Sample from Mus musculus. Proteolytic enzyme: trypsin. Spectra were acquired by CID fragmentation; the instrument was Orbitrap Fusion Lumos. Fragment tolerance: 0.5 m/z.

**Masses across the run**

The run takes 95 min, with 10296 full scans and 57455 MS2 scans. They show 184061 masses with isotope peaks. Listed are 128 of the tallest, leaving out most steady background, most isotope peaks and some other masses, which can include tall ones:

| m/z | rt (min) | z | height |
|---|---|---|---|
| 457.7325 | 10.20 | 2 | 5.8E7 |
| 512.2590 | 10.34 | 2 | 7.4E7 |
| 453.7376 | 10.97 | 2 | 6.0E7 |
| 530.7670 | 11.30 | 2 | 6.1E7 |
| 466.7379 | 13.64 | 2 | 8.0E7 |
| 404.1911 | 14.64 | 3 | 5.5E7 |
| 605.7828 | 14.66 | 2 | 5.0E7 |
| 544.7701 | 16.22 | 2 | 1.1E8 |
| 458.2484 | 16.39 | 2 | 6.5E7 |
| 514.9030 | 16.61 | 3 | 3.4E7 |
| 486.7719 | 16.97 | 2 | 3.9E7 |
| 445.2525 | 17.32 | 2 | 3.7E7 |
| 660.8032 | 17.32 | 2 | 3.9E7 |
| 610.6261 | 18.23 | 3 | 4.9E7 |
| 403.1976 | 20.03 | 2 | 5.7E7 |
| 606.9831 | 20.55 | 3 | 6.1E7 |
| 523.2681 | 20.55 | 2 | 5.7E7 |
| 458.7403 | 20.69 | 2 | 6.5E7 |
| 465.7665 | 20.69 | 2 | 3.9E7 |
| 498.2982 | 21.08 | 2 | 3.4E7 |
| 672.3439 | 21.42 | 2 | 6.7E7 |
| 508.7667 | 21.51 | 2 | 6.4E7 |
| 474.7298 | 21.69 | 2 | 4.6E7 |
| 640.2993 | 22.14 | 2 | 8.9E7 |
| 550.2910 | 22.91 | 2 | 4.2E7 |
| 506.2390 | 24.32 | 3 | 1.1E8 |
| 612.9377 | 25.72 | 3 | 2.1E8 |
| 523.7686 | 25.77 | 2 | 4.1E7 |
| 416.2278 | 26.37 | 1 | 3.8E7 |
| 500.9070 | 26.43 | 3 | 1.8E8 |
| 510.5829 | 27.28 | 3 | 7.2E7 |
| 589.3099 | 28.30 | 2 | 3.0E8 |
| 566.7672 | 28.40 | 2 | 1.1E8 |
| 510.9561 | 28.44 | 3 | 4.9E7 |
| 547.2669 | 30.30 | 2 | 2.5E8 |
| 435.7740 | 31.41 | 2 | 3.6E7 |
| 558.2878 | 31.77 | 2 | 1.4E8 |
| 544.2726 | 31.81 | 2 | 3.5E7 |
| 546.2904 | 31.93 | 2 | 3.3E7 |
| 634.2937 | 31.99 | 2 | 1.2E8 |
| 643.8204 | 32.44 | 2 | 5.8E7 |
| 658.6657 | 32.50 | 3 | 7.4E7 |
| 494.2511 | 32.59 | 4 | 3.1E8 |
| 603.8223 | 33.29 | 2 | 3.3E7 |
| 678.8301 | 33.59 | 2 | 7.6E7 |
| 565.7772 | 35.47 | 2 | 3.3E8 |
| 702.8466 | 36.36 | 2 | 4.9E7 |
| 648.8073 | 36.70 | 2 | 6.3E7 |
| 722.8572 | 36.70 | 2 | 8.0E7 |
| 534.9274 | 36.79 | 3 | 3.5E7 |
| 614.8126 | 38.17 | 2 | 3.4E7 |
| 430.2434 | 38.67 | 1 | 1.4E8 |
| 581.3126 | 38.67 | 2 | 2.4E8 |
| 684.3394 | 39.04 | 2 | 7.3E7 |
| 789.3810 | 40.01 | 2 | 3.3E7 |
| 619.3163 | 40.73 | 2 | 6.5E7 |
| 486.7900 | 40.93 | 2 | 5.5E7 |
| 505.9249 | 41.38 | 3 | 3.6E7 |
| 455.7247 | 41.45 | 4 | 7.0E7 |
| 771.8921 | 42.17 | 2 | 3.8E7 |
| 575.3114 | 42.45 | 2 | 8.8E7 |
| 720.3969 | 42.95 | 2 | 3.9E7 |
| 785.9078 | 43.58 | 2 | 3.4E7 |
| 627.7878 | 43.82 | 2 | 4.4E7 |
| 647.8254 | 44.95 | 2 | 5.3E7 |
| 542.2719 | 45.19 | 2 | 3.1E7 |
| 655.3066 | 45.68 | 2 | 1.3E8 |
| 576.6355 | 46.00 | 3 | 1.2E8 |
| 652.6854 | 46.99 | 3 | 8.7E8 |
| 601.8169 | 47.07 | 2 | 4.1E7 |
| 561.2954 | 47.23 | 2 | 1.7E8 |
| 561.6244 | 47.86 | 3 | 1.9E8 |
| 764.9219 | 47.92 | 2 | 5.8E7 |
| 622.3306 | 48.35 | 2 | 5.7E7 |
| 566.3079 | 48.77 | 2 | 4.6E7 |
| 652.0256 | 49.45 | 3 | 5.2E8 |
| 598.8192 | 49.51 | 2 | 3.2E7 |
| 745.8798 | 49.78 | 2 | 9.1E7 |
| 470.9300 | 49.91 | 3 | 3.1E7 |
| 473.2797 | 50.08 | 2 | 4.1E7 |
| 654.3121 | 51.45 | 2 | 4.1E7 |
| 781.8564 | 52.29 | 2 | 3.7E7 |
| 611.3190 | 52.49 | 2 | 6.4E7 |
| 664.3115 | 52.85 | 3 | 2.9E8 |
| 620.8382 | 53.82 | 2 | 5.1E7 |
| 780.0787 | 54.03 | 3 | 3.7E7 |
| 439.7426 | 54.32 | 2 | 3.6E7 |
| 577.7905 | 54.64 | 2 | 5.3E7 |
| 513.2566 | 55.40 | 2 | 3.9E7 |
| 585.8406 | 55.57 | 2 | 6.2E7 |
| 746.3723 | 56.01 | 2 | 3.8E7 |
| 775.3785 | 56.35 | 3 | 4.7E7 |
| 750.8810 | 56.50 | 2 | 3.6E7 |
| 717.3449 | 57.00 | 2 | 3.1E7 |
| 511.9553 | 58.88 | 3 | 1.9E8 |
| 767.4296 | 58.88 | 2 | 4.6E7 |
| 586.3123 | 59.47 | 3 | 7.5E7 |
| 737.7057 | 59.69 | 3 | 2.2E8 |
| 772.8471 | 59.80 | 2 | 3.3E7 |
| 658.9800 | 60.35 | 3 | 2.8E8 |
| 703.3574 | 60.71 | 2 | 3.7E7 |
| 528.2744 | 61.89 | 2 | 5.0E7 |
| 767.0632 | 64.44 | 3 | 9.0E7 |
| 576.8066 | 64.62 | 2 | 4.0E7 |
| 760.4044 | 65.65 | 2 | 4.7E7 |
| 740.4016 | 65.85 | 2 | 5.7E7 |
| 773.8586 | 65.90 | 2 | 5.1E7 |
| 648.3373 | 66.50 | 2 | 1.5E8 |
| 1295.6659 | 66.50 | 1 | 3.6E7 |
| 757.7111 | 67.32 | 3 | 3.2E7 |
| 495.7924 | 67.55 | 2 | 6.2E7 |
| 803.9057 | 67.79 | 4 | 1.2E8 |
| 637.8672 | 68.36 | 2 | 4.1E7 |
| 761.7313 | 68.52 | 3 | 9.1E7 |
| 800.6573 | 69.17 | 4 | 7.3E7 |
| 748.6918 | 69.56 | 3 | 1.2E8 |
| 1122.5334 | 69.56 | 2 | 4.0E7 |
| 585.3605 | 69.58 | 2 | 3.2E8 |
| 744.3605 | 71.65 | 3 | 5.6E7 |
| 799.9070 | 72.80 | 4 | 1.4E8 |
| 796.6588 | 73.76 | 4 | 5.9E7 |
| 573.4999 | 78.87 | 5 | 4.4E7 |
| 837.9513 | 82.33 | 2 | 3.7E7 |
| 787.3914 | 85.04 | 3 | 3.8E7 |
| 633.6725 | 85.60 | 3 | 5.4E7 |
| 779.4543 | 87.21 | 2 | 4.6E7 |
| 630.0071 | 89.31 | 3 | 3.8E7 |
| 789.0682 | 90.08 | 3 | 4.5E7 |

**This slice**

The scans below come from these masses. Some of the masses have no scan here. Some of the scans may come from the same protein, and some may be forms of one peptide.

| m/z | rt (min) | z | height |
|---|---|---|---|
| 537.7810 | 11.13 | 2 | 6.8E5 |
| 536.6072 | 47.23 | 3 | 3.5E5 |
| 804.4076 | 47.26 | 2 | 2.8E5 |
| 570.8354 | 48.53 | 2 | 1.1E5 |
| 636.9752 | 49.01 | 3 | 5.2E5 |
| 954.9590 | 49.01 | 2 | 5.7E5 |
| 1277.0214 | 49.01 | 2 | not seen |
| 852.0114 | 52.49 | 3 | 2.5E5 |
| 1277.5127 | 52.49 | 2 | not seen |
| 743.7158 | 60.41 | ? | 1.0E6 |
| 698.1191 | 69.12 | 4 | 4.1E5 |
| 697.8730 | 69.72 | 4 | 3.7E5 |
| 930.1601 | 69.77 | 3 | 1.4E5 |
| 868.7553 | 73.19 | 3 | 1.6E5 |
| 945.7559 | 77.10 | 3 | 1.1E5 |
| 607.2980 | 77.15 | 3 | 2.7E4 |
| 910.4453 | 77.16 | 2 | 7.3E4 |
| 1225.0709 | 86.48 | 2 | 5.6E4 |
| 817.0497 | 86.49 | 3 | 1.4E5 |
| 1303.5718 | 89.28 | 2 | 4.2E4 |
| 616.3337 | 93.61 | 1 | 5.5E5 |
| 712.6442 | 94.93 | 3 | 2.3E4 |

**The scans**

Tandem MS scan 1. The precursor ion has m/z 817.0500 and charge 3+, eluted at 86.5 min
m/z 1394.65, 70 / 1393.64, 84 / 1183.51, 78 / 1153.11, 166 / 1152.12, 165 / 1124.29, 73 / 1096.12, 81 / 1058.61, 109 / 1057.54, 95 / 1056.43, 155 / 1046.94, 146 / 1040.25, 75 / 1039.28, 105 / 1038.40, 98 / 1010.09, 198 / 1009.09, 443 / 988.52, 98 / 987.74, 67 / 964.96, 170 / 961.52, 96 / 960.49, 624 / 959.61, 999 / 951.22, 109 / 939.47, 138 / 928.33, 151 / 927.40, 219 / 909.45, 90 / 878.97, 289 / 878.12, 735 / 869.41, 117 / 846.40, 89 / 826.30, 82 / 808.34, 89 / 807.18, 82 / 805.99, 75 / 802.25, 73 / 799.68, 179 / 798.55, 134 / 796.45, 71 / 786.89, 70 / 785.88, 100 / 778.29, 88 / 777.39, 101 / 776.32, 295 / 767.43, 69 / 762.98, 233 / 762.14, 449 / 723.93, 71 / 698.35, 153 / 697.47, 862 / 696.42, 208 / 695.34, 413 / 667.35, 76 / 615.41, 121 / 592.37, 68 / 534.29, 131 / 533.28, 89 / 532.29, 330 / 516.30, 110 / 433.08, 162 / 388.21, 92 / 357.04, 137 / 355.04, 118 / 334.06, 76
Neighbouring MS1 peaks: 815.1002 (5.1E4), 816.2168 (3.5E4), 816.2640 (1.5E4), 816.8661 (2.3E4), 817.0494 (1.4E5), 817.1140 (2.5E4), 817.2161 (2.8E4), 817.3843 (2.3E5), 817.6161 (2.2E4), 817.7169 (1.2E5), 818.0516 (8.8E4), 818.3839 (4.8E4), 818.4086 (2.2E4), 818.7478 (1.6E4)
Ranked matches:
- GFEVVYMTEPIDEYC[Carbamidomethyl]VQ[Deamidated]QLK | 0.75
- GFEVVYMTEPIDEYC[Carbamidomethyl]VQQ[Deamidated]LK | 0.15
Fragment annotation for the first candidate: b3 = 334.06; y3 = 388.21; b4 = 433.08; b5 = 532.29; b5 13C = 533.28; y9 2+ = 592.37; a6 = 667.35; b6 = 695.34; b6 13C = 696.42; y11 2+ = 697.47; y12 2+ = 762.14; y6 = 776.32; y6 13C = 777.39; b7-H2O = 808.34; b7 = 826.30; y14 2+ = 878.12; b8-H2O = 909.45; b8 = 927.40; b8 13C = 928.33; y7 = 939.47; y15 2+ = 959.61; y16 2+ = 1009.09; b9-H2O = 1038.40; b9 = 1056.43; b9 13C = 1057.54; y17 2+ = 1058.61; b19 2+ = 1152.12; y9 = 1183.51; y11 = 1393.64; y11 13C = 1394.65

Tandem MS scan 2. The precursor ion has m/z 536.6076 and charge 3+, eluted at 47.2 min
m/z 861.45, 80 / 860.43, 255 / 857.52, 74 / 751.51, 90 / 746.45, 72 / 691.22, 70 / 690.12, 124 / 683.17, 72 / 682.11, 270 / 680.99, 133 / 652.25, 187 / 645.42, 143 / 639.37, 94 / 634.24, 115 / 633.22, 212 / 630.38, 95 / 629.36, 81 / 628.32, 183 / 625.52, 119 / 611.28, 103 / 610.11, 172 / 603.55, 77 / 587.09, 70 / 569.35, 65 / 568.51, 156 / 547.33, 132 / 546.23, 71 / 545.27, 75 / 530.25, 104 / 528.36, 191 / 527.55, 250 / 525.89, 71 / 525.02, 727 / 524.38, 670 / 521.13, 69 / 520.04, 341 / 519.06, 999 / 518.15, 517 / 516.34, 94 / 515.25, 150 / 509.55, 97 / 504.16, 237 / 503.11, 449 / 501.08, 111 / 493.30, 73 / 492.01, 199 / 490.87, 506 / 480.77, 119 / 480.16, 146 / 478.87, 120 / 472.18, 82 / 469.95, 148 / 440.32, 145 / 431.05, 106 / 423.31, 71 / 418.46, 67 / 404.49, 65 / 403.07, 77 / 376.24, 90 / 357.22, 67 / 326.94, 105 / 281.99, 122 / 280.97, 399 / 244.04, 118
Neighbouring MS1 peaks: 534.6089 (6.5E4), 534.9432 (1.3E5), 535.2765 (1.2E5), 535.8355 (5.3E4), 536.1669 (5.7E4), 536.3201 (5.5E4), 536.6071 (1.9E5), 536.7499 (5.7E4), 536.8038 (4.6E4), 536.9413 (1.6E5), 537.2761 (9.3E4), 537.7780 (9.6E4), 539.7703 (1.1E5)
Ranked matches:
- DNTALLTQVQTTM[Oxidation]R | 0.99
Fragment annotation: y3 = 423.31; y7 2+ = 440.32; b9-H2O 2+ = 469.95; b9 2+ = 478.87; y8 2+ = 490.87; b5 = 515.25; y4 = 524.38; y9 2+ = 547.33; b6 = 628.32; b6 13C = 629.36; y11 2+ = 639.37; y5 = 652.25; y12 2+ = 690.12; y6 = 751.51; b8 = 857.52

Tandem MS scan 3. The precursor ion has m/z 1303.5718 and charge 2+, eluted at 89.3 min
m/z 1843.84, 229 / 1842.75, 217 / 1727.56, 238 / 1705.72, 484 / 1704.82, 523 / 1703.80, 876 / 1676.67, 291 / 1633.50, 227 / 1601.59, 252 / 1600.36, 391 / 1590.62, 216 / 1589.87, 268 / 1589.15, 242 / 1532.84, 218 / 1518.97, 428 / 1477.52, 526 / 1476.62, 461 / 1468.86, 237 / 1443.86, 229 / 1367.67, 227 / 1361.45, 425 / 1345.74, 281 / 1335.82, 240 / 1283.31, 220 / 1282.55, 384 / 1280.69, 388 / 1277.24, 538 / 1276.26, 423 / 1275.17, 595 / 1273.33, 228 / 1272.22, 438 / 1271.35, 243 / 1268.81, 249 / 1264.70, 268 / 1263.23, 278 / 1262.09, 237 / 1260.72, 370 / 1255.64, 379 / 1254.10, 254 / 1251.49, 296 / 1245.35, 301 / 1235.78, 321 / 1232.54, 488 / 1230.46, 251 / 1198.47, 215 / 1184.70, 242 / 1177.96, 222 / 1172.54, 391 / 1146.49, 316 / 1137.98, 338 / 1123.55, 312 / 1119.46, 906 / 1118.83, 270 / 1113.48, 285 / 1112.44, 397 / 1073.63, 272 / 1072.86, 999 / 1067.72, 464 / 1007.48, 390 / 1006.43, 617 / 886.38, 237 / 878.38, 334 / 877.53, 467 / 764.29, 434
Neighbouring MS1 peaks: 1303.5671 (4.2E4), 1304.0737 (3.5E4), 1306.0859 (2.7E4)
Ranked matches:
- ESDMPDEVNIDELLELDSEEER | 0.99
Fragment annotation: y6 = 764.29; y7 = 877.53; y7 13C = 878.38; y8 = 1006.43; y8 13C = 1007.48; b10-H2O = 1112.44; y9 = 1119.46; y19 2+ = 1137.98; y10 = 1232.54; b11 = 1245.35; y11 = 1361.45; y12 = 1476.62; y12 13C = 1477.52; y14 = 1703.80; y14 13C = 1704.82; b16 = 1842.75; b16 13C = 1843.84

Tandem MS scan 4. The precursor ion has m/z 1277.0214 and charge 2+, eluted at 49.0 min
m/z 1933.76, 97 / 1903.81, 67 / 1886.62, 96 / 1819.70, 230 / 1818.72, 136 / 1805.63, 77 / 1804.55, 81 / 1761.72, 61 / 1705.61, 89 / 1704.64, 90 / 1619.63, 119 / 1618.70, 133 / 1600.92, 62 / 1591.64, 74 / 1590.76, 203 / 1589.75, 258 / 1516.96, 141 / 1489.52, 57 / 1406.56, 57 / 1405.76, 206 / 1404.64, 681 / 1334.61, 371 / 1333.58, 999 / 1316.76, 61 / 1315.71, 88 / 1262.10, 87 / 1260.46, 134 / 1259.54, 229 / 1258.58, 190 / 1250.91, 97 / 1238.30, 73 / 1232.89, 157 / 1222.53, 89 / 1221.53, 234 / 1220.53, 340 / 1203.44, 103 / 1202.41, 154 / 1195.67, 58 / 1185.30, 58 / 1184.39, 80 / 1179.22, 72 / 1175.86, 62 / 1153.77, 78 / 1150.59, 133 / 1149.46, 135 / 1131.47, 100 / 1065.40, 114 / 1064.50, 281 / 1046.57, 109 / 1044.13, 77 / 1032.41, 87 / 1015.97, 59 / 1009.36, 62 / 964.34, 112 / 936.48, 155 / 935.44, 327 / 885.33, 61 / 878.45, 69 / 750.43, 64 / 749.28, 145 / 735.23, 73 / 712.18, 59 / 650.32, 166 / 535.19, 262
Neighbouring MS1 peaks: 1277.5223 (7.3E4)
Ranked matches:
- FVDEEDGGDGQAGPDEGEVDSC[Carbamidomethyl]LR | 0.99
Fragment annotation: y4 = 535.19; y5 = 650.32; b6 = 735.23; y6 = 749.28; y6 13C = 750.43; y7 = 878.45; y8 = 935.44; y8 13C = 936.48; b9 = 964.34; y20 2+ = 1032.41; y9-H2O = 1046.57; y9 = 1064.50; y9 13C = 1065.40; b11-H2O = 1131.47; b11 = 1149.46; b12-H2O = 1202.41; b12 = 1220.53; b12 13C = 1221.53; y11-H2O = 1258.58; b13-H2O or y11-NH3 = 1259.54; y12 = 1333.58; y12 13C = 1334.61; y13 = 1404.64; y13 13C = 1405.76; b15 = 1489.52; y15 = 1589.75; y15 13C = 1590.76; b16 = 1618.70; b16 13C = 1619.63; y16 = 1704.64; y16 13C = 1705.61; y17 = 1761.72; y18 = 1818.72; b19 = 1903.81; y19 = 1933.76

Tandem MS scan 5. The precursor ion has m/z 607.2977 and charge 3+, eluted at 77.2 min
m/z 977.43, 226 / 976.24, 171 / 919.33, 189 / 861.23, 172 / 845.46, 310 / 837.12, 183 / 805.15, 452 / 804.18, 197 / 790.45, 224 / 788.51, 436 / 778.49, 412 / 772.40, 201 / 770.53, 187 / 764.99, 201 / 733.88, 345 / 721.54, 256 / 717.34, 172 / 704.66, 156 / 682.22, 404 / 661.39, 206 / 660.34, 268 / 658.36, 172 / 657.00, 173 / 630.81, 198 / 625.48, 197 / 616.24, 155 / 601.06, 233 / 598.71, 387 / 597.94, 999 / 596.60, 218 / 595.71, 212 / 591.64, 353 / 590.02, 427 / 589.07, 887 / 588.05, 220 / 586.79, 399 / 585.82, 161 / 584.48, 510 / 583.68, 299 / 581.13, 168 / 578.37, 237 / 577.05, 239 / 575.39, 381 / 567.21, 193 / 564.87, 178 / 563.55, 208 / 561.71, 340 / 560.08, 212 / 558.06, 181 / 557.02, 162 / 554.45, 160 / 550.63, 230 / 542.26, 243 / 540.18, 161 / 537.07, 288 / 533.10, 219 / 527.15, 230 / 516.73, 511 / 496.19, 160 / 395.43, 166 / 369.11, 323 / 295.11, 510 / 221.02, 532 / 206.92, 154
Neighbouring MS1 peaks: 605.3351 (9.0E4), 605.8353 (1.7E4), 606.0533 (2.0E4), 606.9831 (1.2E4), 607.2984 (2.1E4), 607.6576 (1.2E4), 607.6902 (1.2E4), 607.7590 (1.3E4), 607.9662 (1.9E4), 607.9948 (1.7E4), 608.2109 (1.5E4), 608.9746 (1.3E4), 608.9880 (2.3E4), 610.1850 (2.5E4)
Ranked matches:
- MDDPTPFDIQAEVTLK | 0.90
Fragment annotation: y5 2+ = 295.11; b9 2+ = 516.73; b5 = 560.08; y5 = 589.07; y5 13C = 590.02; b11 2+ = 616.24; y11 2+ = 630.81; y6 = 660.34; y7 = 788.51; b7 = 804.18; b8 = 919.33

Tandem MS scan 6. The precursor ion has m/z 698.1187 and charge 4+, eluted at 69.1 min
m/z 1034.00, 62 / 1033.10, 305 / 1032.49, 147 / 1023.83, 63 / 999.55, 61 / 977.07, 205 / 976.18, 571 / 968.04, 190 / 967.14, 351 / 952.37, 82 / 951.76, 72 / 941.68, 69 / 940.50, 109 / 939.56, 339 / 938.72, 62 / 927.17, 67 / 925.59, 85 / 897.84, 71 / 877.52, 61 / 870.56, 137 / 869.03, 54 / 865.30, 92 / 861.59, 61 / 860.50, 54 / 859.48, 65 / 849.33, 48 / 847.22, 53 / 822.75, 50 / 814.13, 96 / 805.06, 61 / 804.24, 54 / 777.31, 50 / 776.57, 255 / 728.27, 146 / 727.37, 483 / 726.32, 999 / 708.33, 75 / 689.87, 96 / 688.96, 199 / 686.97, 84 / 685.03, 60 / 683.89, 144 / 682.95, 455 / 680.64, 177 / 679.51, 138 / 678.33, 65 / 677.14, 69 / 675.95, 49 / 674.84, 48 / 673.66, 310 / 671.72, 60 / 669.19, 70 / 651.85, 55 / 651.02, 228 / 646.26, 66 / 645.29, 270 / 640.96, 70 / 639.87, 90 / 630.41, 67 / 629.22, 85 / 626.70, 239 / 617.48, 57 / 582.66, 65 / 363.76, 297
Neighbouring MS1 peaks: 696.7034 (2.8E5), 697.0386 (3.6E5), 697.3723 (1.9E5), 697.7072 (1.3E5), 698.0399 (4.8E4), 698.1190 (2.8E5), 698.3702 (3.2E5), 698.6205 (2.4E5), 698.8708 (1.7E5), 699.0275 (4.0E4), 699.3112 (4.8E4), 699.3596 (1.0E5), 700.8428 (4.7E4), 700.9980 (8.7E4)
Ranked matches:
- VPQAIHQLYLDSNKIETIPN[Deamidated]GYFK | 0.90
Fragment annotation: y6 2+ = 363.76; y5 = 629.22; b11 2+ = 639.87; b18 3+ = 688.96; y6-H2O = 708.33; y6 = 726.32; y6 13C = 727.37; y14 2+ = 814.13; y22 3+ = 865.30; y15 2+ or b8-NH3 = 870.56; b16 2+ = 925.59; y16 2+ = 952.37; b17-H2O 2+ = 967.14; b17 2+ = 976.18; b18 2+ or b9-H2O = 1032.49

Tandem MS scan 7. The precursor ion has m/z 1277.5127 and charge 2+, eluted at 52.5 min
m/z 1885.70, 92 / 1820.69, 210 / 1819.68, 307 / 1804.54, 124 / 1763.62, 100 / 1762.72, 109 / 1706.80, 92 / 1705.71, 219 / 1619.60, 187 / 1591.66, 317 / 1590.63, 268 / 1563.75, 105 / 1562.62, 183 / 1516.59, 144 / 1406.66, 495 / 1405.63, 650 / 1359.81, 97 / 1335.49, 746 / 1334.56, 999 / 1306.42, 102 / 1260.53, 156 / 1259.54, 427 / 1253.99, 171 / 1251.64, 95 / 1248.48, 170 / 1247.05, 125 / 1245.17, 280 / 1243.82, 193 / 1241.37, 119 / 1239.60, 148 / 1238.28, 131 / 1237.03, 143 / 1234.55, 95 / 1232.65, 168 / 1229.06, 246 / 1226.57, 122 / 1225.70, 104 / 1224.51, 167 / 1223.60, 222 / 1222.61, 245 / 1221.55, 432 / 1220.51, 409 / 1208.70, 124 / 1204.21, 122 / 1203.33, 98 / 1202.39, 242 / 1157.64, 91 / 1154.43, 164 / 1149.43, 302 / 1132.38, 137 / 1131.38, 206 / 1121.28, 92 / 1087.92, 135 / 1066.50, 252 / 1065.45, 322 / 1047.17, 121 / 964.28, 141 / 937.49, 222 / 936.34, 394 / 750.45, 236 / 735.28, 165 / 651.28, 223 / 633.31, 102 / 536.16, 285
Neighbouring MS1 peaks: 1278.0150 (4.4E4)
Ranked matches: unidentified

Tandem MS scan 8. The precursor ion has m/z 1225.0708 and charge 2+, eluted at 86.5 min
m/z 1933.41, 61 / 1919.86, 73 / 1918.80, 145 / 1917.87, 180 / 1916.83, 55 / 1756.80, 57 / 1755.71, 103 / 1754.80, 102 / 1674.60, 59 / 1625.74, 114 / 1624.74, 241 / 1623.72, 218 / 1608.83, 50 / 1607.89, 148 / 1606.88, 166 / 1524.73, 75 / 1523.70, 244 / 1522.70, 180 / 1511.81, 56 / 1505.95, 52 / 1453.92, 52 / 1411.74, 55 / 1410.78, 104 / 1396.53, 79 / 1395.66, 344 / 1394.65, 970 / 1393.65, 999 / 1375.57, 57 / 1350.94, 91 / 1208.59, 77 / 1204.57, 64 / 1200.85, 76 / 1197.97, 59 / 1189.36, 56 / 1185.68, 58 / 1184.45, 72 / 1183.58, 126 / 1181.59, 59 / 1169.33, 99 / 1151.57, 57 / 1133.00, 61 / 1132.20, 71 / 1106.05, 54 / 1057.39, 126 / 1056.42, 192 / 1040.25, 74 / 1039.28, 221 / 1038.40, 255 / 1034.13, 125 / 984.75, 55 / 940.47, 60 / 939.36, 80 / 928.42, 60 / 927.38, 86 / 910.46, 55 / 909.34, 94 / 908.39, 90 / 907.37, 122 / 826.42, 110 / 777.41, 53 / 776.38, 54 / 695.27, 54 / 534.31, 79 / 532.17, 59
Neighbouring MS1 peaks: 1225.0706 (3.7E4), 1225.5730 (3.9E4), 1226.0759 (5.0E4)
Ranked matches:
- GFEVVYMTEPIDEYC[Carbamidomethyl]VQ[Deamidated]QLK | 0.45
- GFEVVYMTEPIDEYC[Carbamidomethyl]VQQ[Deamidated]LK | 0.35
Fragment annotation for the first candidate: b5 = 532.17; b6 = 695.27; y6 = 776.38; b7 = 826.42; b8-H2O = 909.34; b8-H2O 13C = 910.46; b8 = 927.38; b8 13C = 928.42; y7 = 939.36; y7 13C = 940.47; b9-H2O = 1038.40; b9 = 1056.42; b9 13C = 1057.39; y9 = 1183.58; y9 13C = 1184.45; y11-H2O = 1375.57; y11 = 1393.65; y11 13C = 1394.65; y12 = 1522.70; y13 = 1623.72; y13 13C = 1624.74; y14 = 1754.80; y14 13C = 1755.71; y15 = 1917.87; y15 13C = 1918.80

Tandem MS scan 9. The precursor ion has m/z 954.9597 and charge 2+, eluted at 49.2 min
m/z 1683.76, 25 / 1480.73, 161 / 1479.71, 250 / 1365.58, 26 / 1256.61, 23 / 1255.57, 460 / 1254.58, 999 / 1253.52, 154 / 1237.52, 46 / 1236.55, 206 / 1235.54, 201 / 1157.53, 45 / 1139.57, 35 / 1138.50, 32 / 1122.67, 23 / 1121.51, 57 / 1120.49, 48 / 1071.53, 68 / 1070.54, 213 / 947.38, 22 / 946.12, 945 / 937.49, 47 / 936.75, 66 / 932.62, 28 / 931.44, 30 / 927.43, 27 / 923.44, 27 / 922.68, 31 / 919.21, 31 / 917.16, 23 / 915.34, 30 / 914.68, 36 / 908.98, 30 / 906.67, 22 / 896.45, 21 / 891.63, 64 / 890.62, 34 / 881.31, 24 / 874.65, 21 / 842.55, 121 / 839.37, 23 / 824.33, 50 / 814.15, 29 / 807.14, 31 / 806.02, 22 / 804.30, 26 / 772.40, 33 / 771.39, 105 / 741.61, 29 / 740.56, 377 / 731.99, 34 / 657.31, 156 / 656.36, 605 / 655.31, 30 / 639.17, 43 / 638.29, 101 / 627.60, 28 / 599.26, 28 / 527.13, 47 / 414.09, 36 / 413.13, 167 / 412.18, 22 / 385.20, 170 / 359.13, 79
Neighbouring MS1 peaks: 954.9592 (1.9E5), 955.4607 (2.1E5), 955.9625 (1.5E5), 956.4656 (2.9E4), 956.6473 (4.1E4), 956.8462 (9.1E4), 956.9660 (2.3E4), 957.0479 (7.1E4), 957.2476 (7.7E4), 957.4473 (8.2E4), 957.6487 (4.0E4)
Ranked matches:
- QPGFPQPSPSDDPSLSPR | 0.99
Fragment annotation: y3 = 359.13; b4-H2O = 412.18; b4-NH3 = 413.13; b4-NH3 13C = 414.09; b6-NH3 = 638.29; b6-NH3 13C = 639.17; b6 = 655.31; y6 = 656.36; y6 13C = 657.31; y14 2+ = 740.56; y7 = 771.39; y7 13C = 772.40; b8 = 839.37; y16 2+ = 842.55; precursor-H2O 2+ = 946.12; y10 = 1070.54; y10 13C = 1071.53; b11-H2O = 1120.49; b11-NH3 = 1121.51; b11-NH3 13C = 1122.67; b11 = 1138.50; y11-H2O = 1139.57; y11 = 1157.53; b12-H2O = 1235.54; b12-NH3 or y12-H2O = 1236.55; b12 = 1253.52; y12 = 1254.58; y12 13C = 1255.57; y13-NH3 = 1365.58; y14 = 1479.71; y14 13C = 1480.73; y16 = 1683.76

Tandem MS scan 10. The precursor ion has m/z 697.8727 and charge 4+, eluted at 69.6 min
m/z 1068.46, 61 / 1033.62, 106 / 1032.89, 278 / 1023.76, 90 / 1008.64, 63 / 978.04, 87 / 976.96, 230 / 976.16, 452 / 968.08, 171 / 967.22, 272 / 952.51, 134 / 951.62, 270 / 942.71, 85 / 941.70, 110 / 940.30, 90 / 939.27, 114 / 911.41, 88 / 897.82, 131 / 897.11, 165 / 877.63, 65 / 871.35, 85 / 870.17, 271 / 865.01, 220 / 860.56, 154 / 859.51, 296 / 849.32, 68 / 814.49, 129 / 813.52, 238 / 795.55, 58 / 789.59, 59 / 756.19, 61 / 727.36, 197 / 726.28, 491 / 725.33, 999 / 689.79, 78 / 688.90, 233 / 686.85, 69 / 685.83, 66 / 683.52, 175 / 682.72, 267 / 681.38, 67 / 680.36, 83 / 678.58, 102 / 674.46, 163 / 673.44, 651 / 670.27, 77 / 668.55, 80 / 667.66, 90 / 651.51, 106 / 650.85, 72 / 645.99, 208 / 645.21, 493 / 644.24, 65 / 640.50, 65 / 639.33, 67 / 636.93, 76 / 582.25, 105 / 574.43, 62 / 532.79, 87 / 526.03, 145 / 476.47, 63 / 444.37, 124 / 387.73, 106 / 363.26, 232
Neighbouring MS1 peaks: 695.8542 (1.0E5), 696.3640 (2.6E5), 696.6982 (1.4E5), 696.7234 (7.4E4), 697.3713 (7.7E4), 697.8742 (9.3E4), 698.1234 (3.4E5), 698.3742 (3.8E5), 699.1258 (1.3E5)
Against scan 6, the neutral mass is about 0.98 Da lighter. Recurring here: that scan's b17 2+, y6 2+ and y22 3+.
Ranked matches:
- VPQAIHQLYLDSNKIETIPNGYFK | 0.99
Fragment annotation: y6 2+ = 363.26; b7 2+ = 387.73; b8 2+ = 444.37; b9 2+ = 526.03; y6 = 725.33; y6 13C = 726.28; b14-H2O 2+ = 795.55; y14 2+ = 813.52; y22 3+ = 865.01; y15 2+ = 870.17; y16 2+ = 951.62; b17-H2O 2+ = 967.22; b17 2+ = 976.16; b18-H2O 2+ = 1023.76; b18 2+ = 1032.89; b9-NH3 = 1033.62; y9 = 1068.46

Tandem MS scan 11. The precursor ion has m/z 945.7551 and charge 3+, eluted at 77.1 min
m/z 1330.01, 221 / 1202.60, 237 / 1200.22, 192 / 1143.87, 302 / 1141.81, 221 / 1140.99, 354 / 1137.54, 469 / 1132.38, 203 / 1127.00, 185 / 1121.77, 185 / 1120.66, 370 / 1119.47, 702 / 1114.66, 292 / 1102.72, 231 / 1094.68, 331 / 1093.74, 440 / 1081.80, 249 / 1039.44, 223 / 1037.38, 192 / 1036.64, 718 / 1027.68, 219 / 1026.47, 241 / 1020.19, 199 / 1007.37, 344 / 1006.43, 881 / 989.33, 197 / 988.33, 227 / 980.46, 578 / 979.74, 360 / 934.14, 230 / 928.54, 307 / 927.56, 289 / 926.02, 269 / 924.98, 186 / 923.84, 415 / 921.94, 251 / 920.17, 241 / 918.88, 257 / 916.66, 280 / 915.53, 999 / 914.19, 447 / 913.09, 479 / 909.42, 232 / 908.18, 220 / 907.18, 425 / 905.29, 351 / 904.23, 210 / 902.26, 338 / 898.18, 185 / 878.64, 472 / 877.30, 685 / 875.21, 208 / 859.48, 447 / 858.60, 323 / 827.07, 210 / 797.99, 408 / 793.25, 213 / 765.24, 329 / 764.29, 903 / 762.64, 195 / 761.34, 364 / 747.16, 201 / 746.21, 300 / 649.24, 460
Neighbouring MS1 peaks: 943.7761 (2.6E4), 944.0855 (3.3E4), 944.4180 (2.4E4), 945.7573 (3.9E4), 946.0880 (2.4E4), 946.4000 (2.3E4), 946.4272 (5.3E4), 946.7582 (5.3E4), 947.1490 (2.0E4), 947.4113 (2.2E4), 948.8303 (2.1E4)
Relative to scan 3, this peptide measures about 229.11 Da heavier. Shared peaks include that scan's y6, y7, y8 and y9.
Ranked matches:
- GRESDM[Oxidation]PDEVNIDELLELDSEEER | 0.90
Fragment annotation: y5 = 649.24; y6 = 764.29; y6 13C = 765.24; b14-H2O 2+ = 793.25; y7 = 877.30; y15 2+ = 902.26; b8 = 904.23; b16 2+ = 915.53; y8 = 1006.43; y8 13C = 1007.37; b18 2+ = 1036.64; y9 = 1119.47; y9 13C = 1120.66; b10 = 1132.38; b20 2+ = 1137.54

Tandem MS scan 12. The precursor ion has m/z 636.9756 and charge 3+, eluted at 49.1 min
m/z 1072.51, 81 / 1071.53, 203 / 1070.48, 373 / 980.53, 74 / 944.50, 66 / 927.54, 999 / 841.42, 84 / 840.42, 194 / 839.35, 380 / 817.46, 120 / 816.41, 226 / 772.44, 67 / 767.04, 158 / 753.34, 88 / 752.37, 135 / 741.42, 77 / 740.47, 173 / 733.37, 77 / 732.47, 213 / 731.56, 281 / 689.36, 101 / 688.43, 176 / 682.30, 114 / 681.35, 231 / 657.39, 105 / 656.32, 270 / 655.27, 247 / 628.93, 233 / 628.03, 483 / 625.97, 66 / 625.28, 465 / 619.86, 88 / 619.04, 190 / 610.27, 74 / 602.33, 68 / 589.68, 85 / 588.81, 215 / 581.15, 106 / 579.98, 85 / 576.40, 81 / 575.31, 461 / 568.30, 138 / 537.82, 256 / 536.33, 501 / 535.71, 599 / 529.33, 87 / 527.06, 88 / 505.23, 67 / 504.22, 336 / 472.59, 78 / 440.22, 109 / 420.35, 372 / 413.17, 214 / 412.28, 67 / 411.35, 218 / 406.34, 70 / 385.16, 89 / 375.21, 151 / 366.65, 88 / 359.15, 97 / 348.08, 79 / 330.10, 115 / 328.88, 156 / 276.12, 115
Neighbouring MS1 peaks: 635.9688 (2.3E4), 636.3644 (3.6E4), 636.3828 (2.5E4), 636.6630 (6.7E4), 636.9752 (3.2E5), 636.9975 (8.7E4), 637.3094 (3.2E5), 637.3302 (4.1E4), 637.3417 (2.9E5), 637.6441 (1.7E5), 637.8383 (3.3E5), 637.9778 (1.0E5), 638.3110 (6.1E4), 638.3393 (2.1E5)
Same neutral mass as scan 9, in a different charge state and at about the same time. Recurring here: scan 9's b6, b8, y3, y6, y10 and y14 2+.
Ranked matches:
- QPGFPQPSPSDDPSLSPR | 0.90
Fragment annotation: y6 2+ = 328.88; y3 = 359.15; b4-NH3 = 413.17; b8 2+ = 420.35; y10 2+ = 535.71; y12 2+ = 628.03; b6 = 655.27; y6 = 656.32; y6 13C = 657.39; y14 2+ = 740.47; b7 = 752.37; b15-H2O 2+ = 767.04; b8 = 839.35; b8 13C = 840.42; y10 = 1070.48; y10 13C = 1071.53

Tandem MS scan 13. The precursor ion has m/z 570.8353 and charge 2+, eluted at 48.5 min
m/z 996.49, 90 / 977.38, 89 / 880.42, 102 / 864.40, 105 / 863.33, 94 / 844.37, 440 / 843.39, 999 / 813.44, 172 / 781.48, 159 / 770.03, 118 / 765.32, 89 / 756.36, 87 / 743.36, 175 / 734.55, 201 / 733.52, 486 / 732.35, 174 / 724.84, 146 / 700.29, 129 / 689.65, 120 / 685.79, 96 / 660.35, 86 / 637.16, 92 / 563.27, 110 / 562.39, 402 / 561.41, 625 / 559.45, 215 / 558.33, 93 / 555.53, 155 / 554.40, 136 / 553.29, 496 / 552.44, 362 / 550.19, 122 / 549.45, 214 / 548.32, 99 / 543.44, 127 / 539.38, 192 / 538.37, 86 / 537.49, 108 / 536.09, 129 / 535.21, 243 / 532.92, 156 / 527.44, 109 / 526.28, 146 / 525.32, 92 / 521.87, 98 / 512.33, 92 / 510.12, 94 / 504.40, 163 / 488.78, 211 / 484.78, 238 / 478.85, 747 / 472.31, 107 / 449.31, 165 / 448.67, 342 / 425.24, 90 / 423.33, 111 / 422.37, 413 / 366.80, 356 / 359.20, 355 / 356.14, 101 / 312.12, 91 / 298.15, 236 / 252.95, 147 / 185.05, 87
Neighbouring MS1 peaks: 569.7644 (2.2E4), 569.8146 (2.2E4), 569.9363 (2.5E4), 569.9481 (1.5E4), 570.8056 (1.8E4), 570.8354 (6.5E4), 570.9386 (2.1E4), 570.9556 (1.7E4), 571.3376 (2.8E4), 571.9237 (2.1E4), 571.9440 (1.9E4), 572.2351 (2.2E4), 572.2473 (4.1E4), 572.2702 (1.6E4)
Ranked matches: unassigned

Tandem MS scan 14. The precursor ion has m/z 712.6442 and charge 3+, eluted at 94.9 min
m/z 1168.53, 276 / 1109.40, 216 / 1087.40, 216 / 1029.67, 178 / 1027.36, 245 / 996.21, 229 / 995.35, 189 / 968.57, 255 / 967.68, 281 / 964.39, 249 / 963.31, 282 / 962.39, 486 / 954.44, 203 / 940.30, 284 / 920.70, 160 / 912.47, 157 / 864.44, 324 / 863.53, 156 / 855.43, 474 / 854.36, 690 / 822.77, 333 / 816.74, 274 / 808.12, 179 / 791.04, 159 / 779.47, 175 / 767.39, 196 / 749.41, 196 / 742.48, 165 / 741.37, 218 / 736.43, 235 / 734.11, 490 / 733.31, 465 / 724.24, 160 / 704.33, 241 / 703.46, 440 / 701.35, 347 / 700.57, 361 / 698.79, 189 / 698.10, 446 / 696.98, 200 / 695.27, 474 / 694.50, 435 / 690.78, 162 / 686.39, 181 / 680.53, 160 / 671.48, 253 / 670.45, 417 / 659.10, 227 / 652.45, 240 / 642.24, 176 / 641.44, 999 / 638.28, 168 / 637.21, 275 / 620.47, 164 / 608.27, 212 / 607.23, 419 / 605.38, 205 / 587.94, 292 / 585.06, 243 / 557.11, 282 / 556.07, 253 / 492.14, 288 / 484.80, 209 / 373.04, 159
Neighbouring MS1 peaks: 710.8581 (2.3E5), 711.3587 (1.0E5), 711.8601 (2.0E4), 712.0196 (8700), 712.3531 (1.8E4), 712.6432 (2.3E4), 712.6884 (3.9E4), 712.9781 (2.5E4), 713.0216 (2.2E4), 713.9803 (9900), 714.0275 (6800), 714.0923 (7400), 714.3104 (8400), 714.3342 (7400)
Ranked matches:
- DM[Oxidation]EDLENVFYQMIDETK | 0.90
Fragment annotation: y4 = 492.14; y9 2+ = 587.94; y5 = 605.38; y10 2+ or b10 2+ = 637.21; y11 2+ = 694.50; b11 2+ = 700.57; y6 = 736.43; b6 = 749.41; b13 2+ = 822.77; y7 = 864.44; b8 = 962.39; b8 13C = 963.31; b16 2+ = 995.35; y8 = 1027.36; b9 = 1109.40

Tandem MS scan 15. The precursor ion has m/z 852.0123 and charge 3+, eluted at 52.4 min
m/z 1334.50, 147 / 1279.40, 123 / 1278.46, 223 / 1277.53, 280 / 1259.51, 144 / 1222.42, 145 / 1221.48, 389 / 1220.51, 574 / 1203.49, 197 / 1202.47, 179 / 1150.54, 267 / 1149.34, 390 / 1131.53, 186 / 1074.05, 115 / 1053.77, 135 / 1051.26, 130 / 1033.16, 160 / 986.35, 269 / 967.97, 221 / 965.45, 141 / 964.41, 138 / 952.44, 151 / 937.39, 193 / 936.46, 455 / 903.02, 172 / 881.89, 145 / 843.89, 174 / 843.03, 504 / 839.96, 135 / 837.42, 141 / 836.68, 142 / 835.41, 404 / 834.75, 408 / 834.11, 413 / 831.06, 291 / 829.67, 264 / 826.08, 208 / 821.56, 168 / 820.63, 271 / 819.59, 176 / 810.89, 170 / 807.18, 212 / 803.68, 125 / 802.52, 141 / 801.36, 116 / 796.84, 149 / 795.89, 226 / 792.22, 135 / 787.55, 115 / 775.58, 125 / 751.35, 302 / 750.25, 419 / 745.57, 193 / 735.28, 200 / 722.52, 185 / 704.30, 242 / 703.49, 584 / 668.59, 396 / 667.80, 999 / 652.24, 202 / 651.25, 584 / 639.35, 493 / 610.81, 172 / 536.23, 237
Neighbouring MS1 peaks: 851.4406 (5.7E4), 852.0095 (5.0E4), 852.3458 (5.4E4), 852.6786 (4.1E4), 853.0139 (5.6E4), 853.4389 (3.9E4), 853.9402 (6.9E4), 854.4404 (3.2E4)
Ranked matches: not identified

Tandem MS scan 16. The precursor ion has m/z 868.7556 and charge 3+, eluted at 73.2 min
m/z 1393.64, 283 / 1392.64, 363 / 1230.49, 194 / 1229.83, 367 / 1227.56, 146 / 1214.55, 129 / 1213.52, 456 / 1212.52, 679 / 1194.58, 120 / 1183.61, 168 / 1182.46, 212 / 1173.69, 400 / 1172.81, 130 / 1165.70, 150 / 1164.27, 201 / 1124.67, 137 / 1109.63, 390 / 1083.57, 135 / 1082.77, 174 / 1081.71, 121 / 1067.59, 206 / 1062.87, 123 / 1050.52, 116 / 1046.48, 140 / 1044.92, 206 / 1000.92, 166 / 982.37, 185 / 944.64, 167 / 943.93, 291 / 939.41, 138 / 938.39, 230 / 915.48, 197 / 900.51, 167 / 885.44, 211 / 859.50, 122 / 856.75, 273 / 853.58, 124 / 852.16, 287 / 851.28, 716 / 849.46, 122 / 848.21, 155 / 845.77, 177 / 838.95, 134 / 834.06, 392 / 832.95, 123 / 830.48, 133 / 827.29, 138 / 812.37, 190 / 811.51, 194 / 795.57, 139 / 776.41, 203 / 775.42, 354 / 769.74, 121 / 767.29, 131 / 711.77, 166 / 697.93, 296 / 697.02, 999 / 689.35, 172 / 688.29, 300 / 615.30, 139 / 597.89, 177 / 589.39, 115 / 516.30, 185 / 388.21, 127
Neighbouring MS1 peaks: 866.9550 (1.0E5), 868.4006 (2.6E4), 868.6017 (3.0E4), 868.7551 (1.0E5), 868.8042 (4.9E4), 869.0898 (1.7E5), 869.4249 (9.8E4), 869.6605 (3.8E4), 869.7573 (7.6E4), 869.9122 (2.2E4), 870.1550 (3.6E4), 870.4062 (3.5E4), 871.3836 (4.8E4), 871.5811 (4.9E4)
Ranked matches:
- RGFEVVYMTEPIDEYC[Carbamidomethyl]VQQLK | 0.99
Fragment annotation: y3 = 388.21; y4 = 516.30; b5 = 589.39; b10-H2O 2+ = 597.89; y5 = 615.30; b6 = 688.29; b6 13C = 689.35; y11 2+ = 697.02; b12 2+ = 711.77; y6 = 775.42; y6 13C = 776.41; b14 2+ = 834.06; b7 = 851.28; b7 13C = 852.16; b15 2+ = 915.48; y7 = 938.39; y7 13C = 939.41; b8 = 982.37; b17 2+ = 1044.92; y8 = 1067.59; y9 = 1182.46; y9 13C = 1183.61; b10 = 1212.52; b10 13C = 1213.52; b20 2+ = 1229.83; y11 = 1392.64; y11 13C = 1393.64

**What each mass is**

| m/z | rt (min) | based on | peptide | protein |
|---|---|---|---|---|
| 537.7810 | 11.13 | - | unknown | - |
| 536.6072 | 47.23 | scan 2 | DNTALLTQVQTTM[Oxidation]R | Dctn2 |
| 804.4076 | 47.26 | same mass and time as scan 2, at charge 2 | DNTALLTQVQTTM[Oxidation]R | Dctn2 |
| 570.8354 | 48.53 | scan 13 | unknown | - |
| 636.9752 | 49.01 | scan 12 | QPGFPQPSPSDDPSLSPR | Ppp1r14a |
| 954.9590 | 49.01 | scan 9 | QPGFPQPSPSDDPSLSPR | Ppp1r14a |
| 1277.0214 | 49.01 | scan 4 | FVDEEDGGDGQAGPDEGEVDSC[Carbamidomethyl]LR | Arpc5 |
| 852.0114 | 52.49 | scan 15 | unknown | - |
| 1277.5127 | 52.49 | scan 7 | unknown | - |
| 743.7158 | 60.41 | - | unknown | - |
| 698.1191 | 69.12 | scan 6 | VPQAIHQLYLDSNKIETIPN[Deamidated]GYFK | Prelp |
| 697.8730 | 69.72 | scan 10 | VPQAIHQLYLDSNKIETIPNGYFK | Prelp |
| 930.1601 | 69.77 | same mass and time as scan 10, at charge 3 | VPQAIHQLYLDSNKIETIPNGYFK | Prelp |
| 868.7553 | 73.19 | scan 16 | RGFEVVYMTEPIDEYC[Carbamidomethyl]VQQLK | Hsp90ab1 |
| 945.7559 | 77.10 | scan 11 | GRESDM[Oxidation]PDEVNIDELLELDSEEER | Ppp1r14a |
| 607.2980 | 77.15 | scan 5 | MDDPTPFDIQAEVTLK | Cbr3 |
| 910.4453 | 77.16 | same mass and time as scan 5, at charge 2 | MDDPTPFDIQAEVTLK | Cbr3 |
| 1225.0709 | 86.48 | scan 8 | GFEVVYMTEPIDEYC[Carbamidomethyl]VQ[Deamidated]QLK (only a guess) | Hsp90ab1, if the peptide is right |
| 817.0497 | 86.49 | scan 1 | GFEVVYMTEPIDEYC[Carbamidomethyl]VQ[Deamidated]QLK (site uncertain) | Hsp90ab1 |
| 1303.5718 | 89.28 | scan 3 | ESDMPDEVNIDELLELDSEEER | Ppp1r14a |
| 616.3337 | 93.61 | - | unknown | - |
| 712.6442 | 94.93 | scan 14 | DM[Oxidation]EDLENVFYQMIDETK | Cfb |

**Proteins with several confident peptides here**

- Scans 1 and 16: 2 peptides of Heat shock protein HSP 90-beta (Hsp90ab1, P11499). These scans cover residues 506-526 of its 724 residues. Scan 8 may belong here too.
- Scans 3, 9, 11 and 12: 3 peptides of Protein phosphatase 1 regulatory subunit 14A (Ppp1r14a, Q91VC7). These scans cover residues 66-89 and 121-138 of its 147 residues.